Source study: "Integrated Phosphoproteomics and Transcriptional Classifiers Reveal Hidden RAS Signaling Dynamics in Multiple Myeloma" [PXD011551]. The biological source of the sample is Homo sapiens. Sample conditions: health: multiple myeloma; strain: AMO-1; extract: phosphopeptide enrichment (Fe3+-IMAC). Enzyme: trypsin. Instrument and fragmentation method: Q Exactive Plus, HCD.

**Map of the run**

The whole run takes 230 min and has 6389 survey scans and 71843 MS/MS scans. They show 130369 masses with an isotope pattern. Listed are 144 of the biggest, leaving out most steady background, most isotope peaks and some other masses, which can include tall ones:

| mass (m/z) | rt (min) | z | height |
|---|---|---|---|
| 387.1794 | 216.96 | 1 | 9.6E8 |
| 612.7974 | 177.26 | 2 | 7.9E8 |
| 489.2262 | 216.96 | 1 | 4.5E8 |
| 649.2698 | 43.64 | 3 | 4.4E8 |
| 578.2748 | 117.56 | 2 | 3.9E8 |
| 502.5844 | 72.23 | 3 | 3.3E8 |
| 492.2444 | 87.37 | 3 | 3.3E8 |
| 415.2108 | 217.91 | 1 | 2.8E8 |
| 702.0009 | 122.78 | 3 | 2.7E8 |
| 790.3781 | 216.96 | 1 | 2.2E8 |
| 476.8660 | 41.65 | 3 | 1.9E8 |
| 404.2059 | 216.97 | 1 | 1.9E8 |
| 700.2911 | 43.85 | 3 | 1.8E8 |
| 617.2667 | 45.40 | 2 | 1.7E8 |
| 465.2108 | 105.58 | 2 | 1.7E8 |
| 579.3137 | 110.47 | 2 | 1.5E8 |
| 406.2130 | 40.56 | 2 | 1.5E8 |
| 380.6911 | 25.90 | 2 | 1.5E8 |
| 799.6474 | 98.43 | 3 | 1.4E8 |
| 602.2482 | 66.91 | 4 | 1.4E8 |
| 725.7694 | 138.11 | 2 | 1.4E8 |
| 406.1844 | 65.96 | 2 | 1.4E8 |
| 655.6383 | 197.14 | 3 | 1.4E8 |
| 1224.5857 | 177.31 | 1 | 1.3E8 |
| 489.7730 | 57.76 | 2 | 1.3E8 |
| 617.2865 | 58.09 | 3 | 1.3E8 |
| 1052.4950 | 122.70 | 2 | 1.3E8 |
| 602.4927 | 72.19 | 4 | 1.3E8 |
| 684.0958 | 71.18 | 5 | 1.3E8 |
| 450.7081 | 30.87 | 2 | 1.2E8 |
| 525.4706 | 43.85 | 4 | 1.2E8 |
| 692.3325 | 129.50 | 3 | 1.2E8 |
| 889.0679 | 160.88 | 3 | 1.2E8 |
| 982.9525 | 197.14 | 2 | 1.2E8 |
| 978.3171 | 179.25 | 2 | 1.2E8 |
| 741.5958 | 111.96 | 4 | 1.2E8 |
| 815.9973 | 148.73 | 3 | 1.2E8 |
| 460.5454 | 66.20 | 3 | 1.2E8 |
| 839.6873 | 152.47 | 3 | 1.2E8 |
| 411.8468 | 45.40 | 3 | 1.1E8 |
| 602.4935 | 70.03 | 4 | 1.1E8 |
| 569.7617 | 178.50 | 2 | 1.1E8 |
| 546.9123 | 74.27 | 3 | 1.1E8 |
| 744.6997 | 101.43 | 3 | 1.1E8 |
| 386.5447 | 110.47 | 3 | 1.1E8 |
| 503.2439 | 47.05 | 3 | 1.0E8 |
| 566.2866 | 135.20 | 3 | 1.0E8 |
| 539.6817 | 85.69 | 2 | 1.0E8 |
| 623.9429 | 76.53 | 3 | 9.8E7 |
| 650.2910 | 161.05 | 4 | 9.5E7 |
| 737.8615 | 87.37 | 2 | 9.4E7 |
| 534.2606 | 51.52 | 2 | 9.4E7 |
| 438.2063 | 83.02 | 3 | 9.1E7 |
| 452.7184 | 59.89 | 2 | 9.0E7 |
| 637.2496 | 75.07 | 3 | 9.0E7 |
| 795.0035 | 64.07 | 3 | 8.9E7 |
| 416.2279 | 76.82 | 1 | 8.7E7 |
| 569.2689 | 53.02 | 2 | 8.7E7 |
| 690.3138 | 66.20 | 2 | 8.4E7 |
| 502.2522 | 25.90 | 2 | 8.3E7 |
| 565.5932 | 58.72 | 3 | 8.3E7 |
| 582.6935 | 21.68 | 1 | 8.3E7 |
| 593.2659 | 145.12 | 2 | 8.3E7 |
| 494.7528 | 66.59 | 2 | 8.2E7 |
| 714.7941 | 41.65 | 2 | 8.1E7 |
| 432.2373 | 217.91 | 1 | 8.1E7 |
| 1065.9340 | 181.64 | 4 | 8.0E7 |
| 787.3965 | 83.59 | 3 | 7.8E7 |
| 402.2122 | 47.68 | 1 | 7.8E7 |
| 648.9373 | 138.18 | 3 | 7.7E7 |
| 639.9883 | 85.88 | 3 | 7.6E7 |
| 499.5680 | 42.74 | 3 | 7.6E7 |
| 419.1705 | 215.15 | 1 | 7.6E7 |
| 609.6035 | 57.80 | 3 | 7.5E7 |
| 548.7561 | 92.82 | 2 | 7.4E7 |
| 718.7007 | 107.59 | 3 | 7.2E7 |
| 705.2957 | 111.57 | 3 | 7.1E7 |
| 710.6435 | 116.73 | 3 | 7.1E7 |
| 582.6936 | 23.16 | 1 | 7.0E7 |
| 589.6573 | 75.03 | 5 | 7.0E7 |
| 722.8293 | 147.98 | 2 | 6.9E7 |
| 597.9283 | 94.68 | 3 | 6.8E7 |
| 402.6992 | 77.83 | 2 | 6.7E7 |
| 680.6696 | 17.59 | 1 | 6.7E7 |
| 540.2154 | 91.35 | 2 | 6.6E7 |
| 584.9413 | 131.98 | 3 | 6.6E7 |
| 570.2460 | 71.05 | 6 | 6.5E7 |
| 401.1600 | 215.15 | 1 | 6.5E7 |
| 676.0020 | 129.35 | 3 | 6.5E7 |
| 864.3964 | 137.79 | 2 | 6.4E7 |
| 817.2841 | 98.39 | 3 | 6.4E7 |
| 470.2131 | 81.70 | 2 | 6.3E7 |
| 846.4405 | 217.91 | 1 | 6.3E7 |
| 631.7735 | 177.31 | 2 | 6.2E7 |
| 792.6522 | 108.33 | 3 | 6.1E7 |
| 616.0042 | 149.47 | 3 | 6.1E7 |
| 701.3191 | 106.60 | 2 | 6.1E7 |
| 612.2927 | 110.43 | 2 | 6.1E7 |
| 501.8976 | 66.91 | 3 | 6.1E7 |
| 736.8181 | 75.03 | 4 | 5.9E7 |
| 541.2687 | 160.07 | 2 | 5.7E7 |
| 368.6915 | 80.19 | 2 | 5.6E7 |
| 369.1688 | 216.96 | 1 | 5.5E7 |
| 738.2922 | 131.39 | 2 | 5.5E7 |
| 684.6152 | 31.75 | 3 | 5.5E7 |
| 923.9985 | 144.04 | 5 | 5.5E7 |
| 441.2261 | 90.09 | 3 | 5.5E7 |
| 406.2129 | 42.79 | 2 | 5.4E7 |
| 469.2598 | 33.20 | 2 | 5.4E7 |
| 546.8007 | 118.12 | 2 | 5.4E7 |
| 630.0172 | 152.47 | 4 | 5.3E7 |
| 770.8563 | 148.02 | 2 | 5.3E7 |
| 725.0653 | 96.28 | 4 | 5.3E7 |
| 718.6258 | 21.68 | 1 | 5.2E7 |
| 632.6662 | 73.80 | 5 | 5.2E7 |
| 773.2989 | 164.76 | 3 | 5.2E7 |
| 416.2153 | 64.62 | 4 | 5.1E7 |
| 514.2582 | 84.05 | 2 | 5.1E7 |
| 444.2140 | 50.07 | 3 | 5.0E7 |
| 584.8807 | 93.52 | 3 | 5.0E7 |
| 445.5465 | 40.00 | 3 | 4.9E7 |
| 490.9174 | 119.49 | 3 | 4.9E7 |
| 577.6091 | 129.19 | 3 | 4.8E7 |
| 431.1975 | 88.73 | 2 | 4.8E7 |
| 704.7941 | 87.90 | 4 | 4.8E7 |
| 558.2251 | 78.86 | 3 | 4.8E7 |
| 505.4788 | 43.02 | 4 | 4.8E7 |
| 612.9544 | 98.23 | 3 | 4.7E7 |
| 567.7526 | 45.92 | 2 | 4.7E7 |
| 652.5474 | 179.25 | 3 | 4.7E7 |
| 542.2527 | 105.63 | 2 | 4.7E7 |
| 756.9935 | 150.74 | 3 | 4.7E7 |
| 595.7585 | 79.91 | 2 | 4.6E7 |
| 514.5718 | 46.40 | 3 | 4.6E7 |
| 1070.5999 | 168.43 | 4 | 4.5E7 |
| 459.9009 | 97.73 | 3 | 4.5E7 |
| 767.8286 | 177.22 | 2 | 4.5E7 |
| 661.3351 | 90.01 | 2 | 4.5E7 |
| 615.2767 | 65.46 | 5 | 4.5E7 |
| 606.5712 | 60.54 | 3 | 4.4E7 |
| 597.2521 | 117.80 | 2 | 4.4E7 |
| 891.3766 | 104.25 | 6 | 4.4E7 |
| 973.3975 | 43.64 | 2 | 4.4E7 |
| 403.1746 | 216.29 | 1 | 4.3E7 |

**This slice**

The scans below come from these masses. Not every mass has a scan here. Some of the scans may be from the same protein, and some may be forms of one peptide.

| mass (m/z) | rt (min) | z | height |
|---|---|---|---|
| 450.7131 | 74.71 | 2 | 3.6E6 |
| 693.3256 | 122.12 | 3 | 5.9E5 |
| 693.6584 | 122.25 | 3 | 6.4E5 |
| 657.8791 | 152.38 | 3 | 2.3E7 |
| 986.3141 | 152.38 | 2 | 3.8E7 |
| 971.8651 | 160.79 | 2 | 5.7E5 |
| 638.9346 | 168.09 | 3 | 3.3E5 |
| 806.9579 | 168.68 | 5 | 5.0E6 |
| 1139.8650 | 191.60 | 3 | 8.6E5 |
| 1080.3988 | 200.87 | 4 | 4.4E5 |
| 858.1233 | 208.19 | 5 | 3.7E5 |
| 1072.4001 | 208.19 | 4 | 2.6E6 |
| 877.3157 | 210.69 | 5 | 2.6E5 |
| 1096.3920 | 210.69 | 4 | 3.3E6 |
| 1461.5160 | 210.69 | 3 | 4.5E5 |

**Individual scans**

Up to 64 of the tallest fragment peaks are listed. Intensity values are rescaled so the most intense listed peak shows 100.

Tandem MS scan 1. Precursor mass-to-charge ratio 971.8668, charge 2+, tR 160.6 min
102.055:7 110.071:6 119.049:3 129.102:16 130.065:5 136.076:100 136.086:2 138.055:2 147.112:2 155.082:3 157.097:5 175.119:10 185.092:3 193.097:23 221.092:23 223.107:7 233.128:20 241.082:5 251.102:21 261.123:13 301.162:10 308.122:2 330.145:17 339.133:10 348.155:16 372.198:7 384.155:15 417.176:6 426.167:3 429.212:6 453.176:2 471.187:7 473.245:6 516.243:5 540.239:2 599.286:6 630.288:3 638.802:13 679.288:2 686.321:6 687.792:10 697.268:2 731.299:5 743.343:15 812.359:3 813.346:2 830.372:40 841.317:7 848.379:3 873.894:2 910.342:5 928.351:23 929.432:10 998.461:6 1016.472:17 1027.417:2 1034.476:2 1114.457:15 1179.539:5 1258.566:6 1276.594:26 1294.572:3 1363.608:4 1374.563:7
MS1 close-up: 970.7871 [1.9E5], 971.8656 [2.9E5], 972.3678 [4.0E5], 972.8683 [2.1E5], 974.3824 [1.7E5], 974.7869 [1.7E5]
Putative peptide: GYYSPYSVSGSGS(ph)TAGS(ph)R
Posterior probability: 60%
Competing matches: GYYSPYSVSGS(ph)GSTAGS(ph)R [25%]; GYYSPYSVS(ph)GSGSTAGS(ph)R [10%]
Peak identities for the first candidate: {"175.119": "y1", "221.092": "b2", "384.155": "b3", "471.187": "b4", "731.299": "b6", "301.162": "y3-H3PO4", "372.198": "y4-H3PO4", "473.245": "y5-H3PO4", "697.268": "y7-H3PO4", "841.317": "y9-H3PO4", "928.351": "y10-H3PO4", "1027.417": "y11-H3PO4", "1114.457": "y12-H3PO4", "1374.563": "y14-H3PO4", "687.792": "y14-H3PO4(2+)", "453.176": "b4-H2O", "193.097": "a2", "157.097": "internal SP-CO", "185.092": "internal SP", "223.107": "internal YS-CO", "233.128": "internal PY-CO", "251.102": "internal YS", "261.123": "internal PY", "330.145": "internal YSP-H2O", "348.155": "internal YSP", "136.076": "imm(Y)"}

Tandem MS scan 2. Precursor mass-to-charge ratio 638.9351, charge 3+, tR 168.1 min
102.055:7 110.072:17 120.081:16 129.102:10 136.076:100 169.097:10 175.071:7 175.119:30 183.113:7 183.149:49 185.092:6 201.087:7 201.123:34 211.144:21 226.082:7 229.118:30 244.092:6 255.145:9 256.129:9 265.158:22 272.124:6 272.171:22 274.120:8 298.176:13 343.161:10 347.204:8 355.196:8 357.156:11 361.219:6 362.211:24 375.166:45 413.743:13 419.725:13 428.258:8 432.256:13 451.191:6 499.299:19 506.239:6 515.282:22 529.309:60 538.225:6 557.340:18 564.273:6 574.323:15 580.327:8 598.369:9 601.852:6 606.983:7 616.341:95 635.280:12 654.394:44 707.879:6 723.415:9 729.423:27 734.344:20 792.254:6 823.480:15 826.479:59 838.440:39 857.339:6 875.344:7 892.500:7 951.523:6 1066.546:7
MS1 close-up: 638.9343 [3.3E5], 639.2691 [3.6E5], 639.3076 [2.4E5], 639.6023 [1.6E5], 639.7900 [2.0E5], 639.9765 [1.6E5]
Putative peptide: SSS(ph)VGSSS(ph)SYPISPAVSR
Posterior probability: 10%
Competing matches: SSSVGSS(ph)S(ph)SYPISPAVSR [10%]; SSS(ph)VGSS(ph)SSYPISPAVSR [10%]; SSS(ph)VGSSSS(ph)YPISPAVSR [10%]
Peak identities for the first candidate: {"175.119": "y1", "361.219": "y3", "432.256": "y4", "529.309": "y5", "265.158": "y5(2+)", "616.341": "y6", "729.423": "y7", "826.479": "y8", "413.743": "y8(2+)", "175.071": "b2", "244.092": "b3-H3PO4", "343.161": "b4-H3PO4", "256.129": "internal SPA", "298.176": "internal PIS", "355.196": "internal SPAV", "136.076": "imm(Y)"}

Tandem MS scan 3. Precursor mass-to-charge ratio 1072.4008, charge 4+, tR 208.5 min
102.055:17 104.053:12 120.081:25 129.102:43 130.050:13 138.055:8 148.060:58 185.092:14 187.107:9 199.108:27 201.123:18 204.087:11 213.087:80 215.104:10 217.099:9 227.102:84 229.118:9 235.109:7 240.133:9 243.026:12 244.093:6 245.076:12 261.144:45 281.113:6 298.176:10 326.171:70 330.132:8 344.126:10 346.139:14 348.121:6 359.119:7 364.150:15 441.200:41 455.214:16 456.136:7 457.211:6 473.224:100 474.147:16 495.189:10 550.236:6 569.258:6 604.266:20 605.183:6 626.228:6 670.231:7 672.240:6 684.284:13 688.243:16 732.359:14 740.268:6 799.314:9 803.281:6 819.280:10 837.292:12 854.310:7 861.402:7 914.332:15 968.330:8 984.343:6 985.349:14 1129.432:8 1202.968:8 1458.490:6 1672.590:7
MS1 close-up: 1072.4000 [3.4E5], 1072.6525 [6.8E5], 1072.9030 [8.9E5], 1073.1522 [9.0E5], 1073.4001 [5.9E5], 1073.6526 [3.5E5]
Putative peptide: FSEMMNNMGGDEDVDLPEVDGADDDSQDS(ph)DDEKMPDLE
Posterior probability: 65%
Competing matches: FSEMMNNMGGDEDVDLPEVDGADDDS(ph)QDSDDEKMPDLE [25%]
Peak identities for the first candidate: {"148.060": "y1", "261.144": "y2", "473.224": "y4", "604.266": "y5", "732.359": "y6", "861.402": "y7", "235.109": "b2", "364.150": "b3", "495.189": "b4", "626.228": "b5", "740.268": "b6", "854.310": "b7", "985.349": "b8", "1458.490": "b13", "1672.590": "b15", "130.050": "y1-H2O", "455.214": "y4-H2O", "217.099": "b2-H2O", "346.139": "b3-H2O", "837.292": "b7-NH3", "968.330": "b8-NH3", "244.093": "internal DGA", "326.171": "internal DLP", "330.132": "internal DVD", "344.126": "internal MPD", "348.121": "internal SEM", "359.119": "internal GGDE", "441.200": "internal PEVD", "457.211": "internal MPDL", "569.258": "internal PEVDGA", "102.055": "imm(E)", "104.053": "imm(M)", "120.081": "imm(F)"}

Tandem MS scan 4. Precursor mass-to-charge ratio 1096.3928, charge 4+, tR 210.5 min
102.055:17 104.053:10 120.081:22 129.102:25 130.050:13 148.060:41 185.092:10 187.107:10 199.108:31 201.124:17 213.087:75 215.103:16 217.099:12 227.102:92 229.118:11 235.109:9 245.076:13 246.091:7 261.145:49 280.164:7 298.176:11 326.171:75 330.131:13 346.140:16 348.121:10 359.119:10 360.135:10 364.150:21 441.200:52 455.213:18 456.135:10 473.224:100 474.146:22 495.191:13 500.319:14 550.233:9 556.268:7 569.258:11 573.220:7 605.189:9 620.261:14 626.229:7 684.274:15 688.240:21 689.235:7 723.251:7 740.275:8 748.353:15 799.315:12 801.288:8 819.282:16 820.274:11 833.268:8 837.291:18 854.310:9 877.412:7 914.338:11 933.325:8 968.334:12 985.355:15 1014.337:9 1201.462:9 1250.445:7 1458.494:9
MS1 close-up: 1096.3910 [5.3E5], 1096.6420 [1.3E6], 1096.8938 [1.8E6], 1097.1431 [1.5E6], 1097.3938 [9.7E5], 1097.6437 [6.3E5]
Putative peptide: FSEMMNNMGGDEDVDLPEVDGADDDS(ph)QDS(ph)DDEKM(ox)PDLE
Posterior probability: 90%
Competing matches: none close
Peak identities: {"148.060": "y1", "261.145": "y2", "473.224": "y4", "620.261": "y5", "748.353": "y6", "235.109": "b2", "364.150": "b3", "495.191": "b4", "626.229": "b5", "740.275": "b6", "854.310": "b7", "985.355": "b8", "1458.494": "b13", "130.050": "y1-H2O", "455.213": "y4-H2O", "1250.445": "y22-H3PO4(2+)", "217.099": "b2-H2O", "346.140": "b3-H2O", "723.251": "b6-NH3", "837.291": "b7-NH3", "968.334": "b8-NH3", "246.091": "internal MGG", "326.171": "internal DLP", "330.131": "internal DVD", "348.121": "internal SEM", "359.119": "internal GGDE", "360.135": "internal MNN", "441.200": "internal PEVD", "569.258": "internal PEVDGA", "102.055": "imm(E)", "104.053": "imm(M)", "120.081": "imm(F)"}

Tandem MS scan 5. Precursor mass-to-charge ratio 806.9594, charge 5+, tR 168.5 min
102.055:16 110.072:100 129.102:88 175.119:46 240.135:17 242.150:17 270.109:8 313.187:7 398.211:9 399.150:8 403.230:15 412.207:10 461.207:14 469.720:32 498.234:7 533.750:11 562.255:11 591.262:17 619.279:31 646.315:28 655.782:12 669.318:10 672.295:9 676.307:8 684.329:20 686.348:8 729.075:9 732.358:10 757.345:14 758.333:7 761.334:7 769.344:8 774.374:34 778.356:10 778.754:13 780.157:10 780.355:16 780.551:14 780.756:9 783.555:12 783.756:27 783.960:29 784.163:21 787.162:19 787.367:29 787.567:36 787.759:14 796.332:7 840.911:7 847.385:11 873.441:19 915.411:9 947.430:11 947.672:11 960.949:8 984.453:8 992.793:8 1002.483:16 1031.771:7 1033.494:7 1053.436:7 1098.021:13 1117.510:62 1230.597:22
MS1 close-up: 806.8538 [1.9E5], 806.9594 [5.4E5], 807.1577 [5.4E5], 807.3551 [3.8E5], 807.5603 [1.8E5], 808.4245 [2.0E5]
Putative peptide: no peptide assigned

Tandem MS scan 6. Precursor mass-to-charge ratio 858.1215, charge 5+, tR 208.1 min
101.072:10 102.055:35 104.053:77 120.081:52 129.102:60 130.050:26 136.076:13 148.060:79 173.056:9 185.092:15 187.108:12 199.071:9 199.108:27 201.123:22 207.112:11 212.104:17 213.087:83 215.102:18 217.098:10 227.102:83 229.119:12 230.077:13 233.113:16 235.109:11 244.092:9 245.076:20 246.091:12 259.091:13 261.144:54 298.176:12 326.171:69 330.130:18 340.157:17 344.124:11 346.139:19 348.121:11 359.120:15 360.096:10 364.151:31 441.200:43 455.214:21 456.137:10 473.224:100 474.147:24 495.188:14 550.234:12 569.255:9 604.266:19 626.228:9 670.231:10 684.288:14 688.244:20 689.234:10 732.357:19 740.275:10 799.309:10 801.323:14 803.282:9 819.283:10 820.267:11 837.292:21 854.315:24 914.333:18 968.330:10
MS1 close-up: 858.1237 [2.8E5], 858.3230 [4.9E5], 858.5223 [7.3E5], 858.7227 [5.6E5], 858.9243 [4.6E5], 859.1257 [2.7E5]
Relative to scan 4, the neutral mass is about 95.97 Da lighter. Recurring here: that scan's b3, b4, b5, b6, b7, y1, y2 and y4.
Putative peptide: FSEMMNNMGGDEDVDLPEVDGADDDSQDS(ph)DDEKMPDLE
Posterior probability: 65%
Competing matches: FSEMMNNMGGDEDVDLPEVDGADDDS(ph)QDSDDEKMPDLE [25%]
Peak identities for the first candidate: {"148.060": "y1", "261.144": "y2", "473.224": "y4", "604.266": "y5", "732.357": "y6", "235.109": "b2", "364.151": "b3", "495.188": "b4", "626.228": "b5", "740.275": "b6", "854.315": "b7", "130.050": "y1-H2O", "455.214": "y4-H2O", "217.098": "b2-H2O", "346.139": "b3-H2O", "837.292": "b7-NH3", "968.330": "b8-NH3", "207.112": "a2", "173.056": "internal GD", "185.092": "internal PD-CO", "187.108": "internal DV-CO", "199.108": "internal PE-CO", "201.123": "internal DL-CO", "213.087": "internal PD", "215.102": "internal DV", "227.102": "internal PE", "229.119": "internal DL", "230.077": "internal GGD", "244.092": "internal QD", "245.076": "internal DE", "246.091": "internal MN", "326.171": "internal DLP", "330.130": "internal DVD", "348.121": "internal SEM", "359.120": "internal GGDE", "441.200": "internal PEVD", "569.255": "internal PEVDGA", "101.072": "imm(Q)", "102.055": "imm(E)", "104.053": "imm(M)", "120.081": "imm(F)"}

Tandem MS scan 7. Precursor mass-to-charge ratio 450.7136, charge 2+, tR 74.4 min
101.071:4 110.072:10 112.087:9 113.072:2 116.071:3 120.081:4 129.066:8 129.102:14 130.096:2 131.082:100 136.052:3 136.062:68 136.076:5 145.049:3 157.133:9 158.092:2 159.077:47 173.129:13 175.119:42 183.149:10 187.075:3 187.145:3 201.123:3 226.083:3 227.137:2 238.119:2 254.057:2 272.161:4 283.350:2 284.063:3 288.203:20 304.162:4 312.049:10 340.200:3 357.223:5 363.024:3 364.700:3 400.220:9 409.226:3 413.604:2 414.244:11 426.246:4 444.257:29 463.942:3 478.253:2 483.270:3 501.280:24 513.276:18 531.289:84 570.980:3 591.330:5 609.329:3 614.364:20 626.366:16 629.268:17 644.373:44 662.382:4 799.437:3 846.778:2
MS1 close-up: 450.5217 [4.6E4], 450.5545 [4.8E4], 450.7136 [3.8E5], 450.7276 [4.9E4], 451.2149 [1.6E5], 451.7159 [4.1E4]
Putative peptide: SALSSS(ph)LR
Posterior probability: 65%
Competing matches: SALSS(ph)SLR [20%]; SALS(ph)SSLR [5%]
Peak identities for the first candidate: {"175.119": "y1", "288.203": "y2", "629.268": "y5", "159.077": "b2", "272.161": "b3", "158.092": "y1-NH3", "357.223": "y3-H3PO4", "444.257": "y4-H3PO4", "531.289": "y5-H3PO4", "644.373": "y6-H3PO4", "131.082": "a2", "173.129": "internal LS-CO", "201.123": "internal LS", "112.087": "imm(R-NH3)"}

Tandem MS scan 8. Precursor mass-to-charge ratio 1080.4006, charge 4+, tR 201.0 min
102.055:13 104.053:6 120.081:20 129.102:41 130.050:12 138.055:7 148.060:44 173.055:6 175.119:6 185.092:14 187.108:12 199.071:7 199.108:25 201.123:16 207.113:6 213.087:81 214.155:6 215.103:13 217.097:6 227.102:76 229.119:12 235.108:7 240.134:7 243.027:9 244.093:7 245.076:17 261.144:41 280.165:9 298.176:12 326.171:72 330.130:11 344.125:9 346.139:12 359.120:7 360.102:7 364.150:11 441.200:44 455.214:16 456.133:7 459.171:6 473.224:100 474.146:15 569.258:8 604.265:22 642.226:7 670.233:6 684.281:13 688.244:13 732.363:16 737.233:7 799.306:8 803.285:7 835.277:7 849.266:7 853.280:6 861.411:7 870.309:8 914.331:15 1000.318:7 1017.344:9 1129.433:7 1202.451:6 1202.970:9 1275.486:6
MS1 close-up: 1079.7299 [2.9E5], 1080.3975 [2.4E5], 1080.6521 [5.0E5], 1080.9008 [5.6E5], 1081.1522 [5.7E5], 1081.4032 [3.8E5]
Against scan 4, the neutral mass is about 63.97 Da lighter. The peaks in common include that scan's b2, b3, y1, y2 and y4.
Putative peptide: FSEMM(ox)NNM(ox)GGDEDVDLPEVDGADDDSQDS(ph)DDEKMPDLE
Posterior probability: 70%
Competing matches: FSEMM(ox)NNM(ox)GGDEDVDLPEVDGADDDS(ph)QDSDDEKMPDLE [15%]; FSEM(ox)MNNM(ox)GGDEDVDLPEVDGADDDS(ph)QDSDDEKMPDLE [5%]
Peak identities for the first candidate: {"148.060": "y1", "261.144": "y2", "473.224": "y4", "604.265": "y5", "732.363": "y6", "235.108": "b2", "364.150": "b3", "642.226": "b5", "870.309": "b7", "1017.344": "b8", "130.050": "y1-H2O", "455.214": "y4-H2O", "217.097": "b2-H2O", "346.139": "b3-H2O", "853.280": "b7-NH3", "1000.318": "b8-NH3", "207.113": "a2", "244.093": "internal DGA", "326.171": "internal DLP", "330.130": "internal DVD", "344.125": "internal MPD", "359.120": "internal GGDE", "360.102": "internal DED", "441.200": "internal PEVD", "459.171": "internal DEDV", "569.258": "internal PEVDGA", "102.055": "imm(E)", "104.053": "imm(M)", "120.081": "imm(F)"}

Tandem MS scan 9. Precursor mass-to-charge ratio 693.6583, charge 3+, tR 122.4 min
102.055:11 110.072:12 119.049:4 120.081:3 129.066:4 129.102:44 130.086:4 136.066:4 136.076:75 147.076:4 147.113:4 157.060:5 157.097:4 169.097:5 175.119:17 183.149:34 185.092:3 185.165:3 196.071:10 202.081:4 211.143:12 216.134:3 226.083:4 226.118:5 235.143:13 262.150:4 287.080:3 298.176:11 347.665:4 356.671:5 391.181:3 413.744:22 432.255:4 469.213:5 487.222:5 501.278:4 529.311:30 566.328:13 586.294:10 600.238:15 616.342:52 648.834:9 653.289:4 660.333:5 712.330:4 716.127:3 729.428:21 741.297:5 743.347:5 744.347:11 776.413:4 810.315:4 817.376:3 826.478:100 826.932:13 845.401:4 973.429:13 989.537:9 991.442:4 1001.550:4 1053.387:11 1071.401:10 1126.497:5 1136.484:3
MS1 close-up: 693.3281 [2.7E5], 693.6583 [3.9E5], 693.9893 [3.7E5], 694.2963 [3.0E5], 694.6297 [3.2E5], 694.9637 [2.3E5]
Putative peptide: SRSSS(ph)VGSSSSYPISPAVSR at M+1
Posterior probability: 30%
Competing matches: SRSS(ph)SVGSSSSYPISPAVSR at M+1 [25%]; SRS(ph)SSVGSSSSYPISPAVSR at M+1 [20%]; S(ph)RSSSVGSSSSYPISPAVSR at M+1 [20%]
Peak identities for the first candidate: {"175.119": "y1", "262.150": "y2", "432.255": "y4", "529.311": "y5", "616.342": "y6", "729.428": "y7", "826.478": "y8", "413.744": "y8(2+)", "989.537": "y9", "741.297": "b7", "660.333": "y13-H2O(2+)", "487.222": "b5-H3PO4", "586.294": "b6-H3PO4", "810.315": "b8-H2O", "817.376": "b9-H3PO4", "991.442": "b11-H3PO4", "1071.401": "b11-H2O", "129.102": "internal VG-CO", "157.097": "internal VG", "169.097": "internal PA", "183.149": "internal PI-CO", "185.092": "internal SP", "211.143": "internal PI", "298.176": "internal PIS", "136.076": "imm(Y)"}

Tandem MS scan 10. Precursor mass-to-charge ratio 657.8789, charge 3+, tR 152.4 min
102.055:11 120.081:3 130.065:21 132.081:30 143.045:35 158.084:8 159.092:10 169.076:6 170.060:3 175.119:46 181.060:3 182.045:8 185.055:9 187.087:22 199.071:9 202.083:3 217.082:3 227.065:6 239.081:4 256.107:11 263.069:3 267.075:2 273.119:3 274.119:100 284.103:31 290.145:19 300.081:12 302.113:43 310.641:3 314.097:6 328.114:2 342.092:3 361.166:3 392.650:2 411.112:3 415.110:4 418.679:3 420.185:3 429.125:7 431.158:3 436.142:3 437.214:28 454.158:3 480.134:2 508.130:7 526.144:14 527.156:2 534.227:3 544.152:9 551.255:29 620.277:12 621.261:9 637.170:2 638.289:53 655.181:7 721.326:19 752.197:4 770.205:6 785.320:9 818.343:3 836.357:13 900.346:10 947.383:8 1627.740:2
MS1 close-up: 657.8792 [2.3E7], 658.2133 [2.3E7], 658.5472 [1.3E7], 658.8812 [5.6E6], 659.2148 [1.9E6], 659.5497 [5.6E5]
Putative peptide: DWEDDS(ph)DEDM(ox)SNFDR
Posterior probability: 99%
Competing matches: none close
Peak identities: {"175.119": "y1", "290.145": "y2", "437.214": "y3", "551.255": "y4", "638.289": "y5", "785.320": "y6", "900.346": "y7", "302.113": "b2", "431.158": "b3", "273.119": "y2-NH3", "420.185": "y3-NH3", "534.227": "y4-NH3", "620.277": "y5-H2O", "621.261": "y5-NH3", "310.641": "y5-H2O(2+)", "721.326": "y6-CH4SO", "836.357": "y7-CH4SO", "284.103": "b2-H2O", "274.119": "a2", "202.083": "internal SN", "263.069": "internal DM(ox)", "102.055": "imm(E)", "120.081": "imm(F)", "159.092": "imm(W)"}

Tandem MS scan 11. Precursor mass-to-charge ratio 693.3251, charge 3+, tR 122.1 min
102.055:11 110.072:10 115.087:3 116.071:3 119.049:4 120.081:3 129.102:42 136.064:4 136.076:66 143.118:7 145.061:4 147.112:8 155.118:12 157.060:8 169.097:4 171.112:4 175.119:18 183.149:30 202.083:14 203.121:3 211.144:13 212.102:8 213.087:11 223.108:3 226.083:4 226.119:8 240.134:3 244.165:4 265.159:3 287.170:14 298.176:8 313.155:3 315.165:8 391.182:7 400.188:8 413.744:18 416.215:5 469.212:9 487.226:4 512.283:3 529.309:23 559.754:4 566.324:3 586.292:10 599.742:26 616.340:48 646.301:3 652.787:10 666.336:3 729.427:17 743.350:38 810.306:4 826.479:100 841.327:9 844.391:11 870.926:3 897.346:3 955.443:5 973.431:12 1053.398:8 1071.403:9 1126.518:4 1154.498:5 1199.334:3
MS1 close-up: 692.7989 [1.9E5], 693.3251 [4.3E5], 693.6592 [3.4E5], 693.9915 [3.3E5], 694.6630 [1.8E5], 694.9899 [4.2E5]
Putative peptide: S(ph)RSSSVGSSSSYPISPAVSR
Posterior probability: 25%
Competing matches: SRS(ph)SSVGSSSSYPISPAVSR [20%]; SRSSS(ph)VGSSSSYPISPAVSR [20%]; SRSS(ph)SVGSSSSYPISPAVSR [15%]
Peak identities for the first candidate: {"175.119": "y1", "529.309": "y5", "265.159": "y5(2+)", "616.340": "y6", "729.427": "y7", "826.479": "y8", "413.744": "y8(2+)", "512.283": "y5-NH3", "487.226": "b5-H3PO4", "586.292": "b6-H3PO4", "897.346": "b9-H2O", "1071.403": "b11-H2O", "1154.498": "b12-H3PO4", "143.118": "internal AV-CO", "145.061": "internal GS", "169.097": "internal PA", "171.112": "internal AV", "183.149": "internal PI-CO", "211.144": "internal PI", "298.176": "internal PIS", "136.076": "imm(Y)"}

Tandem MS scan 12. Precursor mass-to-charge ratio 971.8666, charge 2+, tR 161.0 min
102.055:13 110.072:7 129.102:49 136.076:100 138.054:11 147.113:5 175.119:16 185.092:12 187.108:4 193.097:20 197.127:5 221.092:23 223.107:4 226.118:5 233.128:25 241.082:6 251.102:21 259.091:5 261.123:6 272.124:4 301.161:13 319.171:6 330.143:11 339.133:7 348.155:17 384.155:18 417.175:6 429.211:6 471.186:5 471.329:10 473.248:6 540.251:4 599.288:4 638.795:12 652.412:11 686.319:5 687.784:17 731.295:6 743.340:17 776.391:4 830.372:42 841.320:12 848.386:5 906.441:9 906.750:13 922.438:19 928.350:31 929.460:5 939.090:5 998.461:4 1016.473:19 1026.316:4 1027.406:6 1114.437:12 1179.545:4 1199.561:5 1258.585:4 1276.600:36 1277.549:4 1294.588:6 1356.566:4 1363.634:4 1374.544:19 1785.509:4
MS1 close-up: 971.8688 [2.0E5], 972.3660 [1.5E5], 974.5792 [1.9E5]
Putative peptide: GYYSPYSVSGS(ph)GSTAGS(ph)R
Posterior probability: 25%
Competing matches: GYYSPYSVSGS(ph)GST(ph)AGSR [15%]; GYYSPYSVSGSGS(ph)TAGS(ph)R [15%]; GYYSPYSVSGSGS(ph)T(ph)AGSR [10%]
Peak identities for the first candidate: {"175.119": "y1", "1026.316": "y10", "221.092": "b2", "384.155": "b3", "471.186": "b4", "731.295": "b6", "301.161": "y3-H3PO4", "473.248": "y5-H3PO4", "841.320": "y9-H3PO4", "928.350": "y10-H3PO4", "1027.406": "y11-H3PO4", "1114.437": "y12-H3PO4", "1374.544": "y14-H3PO4", "687.784": "y14-H3PO4(2+)", "193.097": "a2", "330.143": "internal YSP-H2O", "348.155": "internal YSP", "136.076": "imm(Y)"}

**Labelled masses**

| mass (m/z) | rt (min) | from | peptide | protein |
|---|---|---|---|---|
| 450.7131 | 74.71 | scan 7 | SALSSS(ph)LR (site uncertain) | IQSEC1 |
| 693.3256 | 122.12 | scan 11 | S(ph)RSSSVGSSSSYPISPAVSR (site uncertain) | PLEC |
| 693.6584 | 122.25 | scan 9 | SRSSS(ph)VGSSSSYPISPAVSR at M+1 (site uncertain) | PLEC |
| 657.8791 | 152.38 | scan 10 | DWEDDS(ph)DEDM(ox)SNFDR | PTGES3 |
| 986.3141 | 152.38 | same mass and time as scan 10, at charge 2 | DWEDDS(ph)DEDM(ox)SNFDR | PTGES3 |
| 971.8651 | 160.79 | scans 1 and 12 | GYYSPYSVSGSGS(ph)TAGS(ph)R (site uncertain) | PLEC |
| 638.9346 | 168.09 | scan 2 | SSS(ph)VGSSS(ph)SYPISPAVSR (only a guess) | PLEC, if the peptide is right |
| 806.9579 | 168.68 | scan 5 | unlabelled | - |
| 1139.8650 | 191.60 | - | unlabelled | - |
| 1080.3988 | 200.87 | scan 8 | FSEMM(ox)NNM(ox)GGDEDVDLPEVDGADDDSQDS(ph)DDEKMPDLE (site uncertain) | PTGES3 |
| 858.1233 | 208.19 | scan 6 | FSEMMNNMGGDEDVDLPEVDGADDDSQDS(ph)DDEKMPDLE (site uncertain) | PTGES3 |
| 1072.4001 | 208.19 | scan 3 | FSEMMNNMGGDEDVDLPEVDGADDDSQDS(ph)DDEKMPDLE (site uncertain) | PTGES3 |
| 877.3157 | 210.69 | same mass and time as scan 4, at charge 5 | FSEMMNNMGGDEDVDLPEVDGADDDS(ph)QDS(ph)DDEKM(ox)PDLE | PTGES3 |
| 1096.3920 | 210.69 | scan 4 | FSEMMNNMGGDEDVDLPEVDGADDDS(ph)QDS(ph)DDEKM(ox)PDLE | PTGES3 |
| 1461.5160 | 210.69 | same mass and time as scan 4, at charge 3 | FSEMMNNMGGDEDVDLPEVDGADDDS(ph)QDS(ph)DDEKM(ox)PDLE | PTGES3 |

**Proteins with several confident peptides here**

- Scans 1, 9 and 11: 2 peptides of Plectin (PLEC, Q15149). These scans cover residues 4382-4401 and 4610-4627 of its 4684 residues. Scans 2 and 12 may belong here too.
- Scans 3, 4, 6, 8 and 10: 2 peptides of Prostaglandin E synthase 3 (PTGES3, Q15185). These scans cover residues 108-160 of its 160 residues.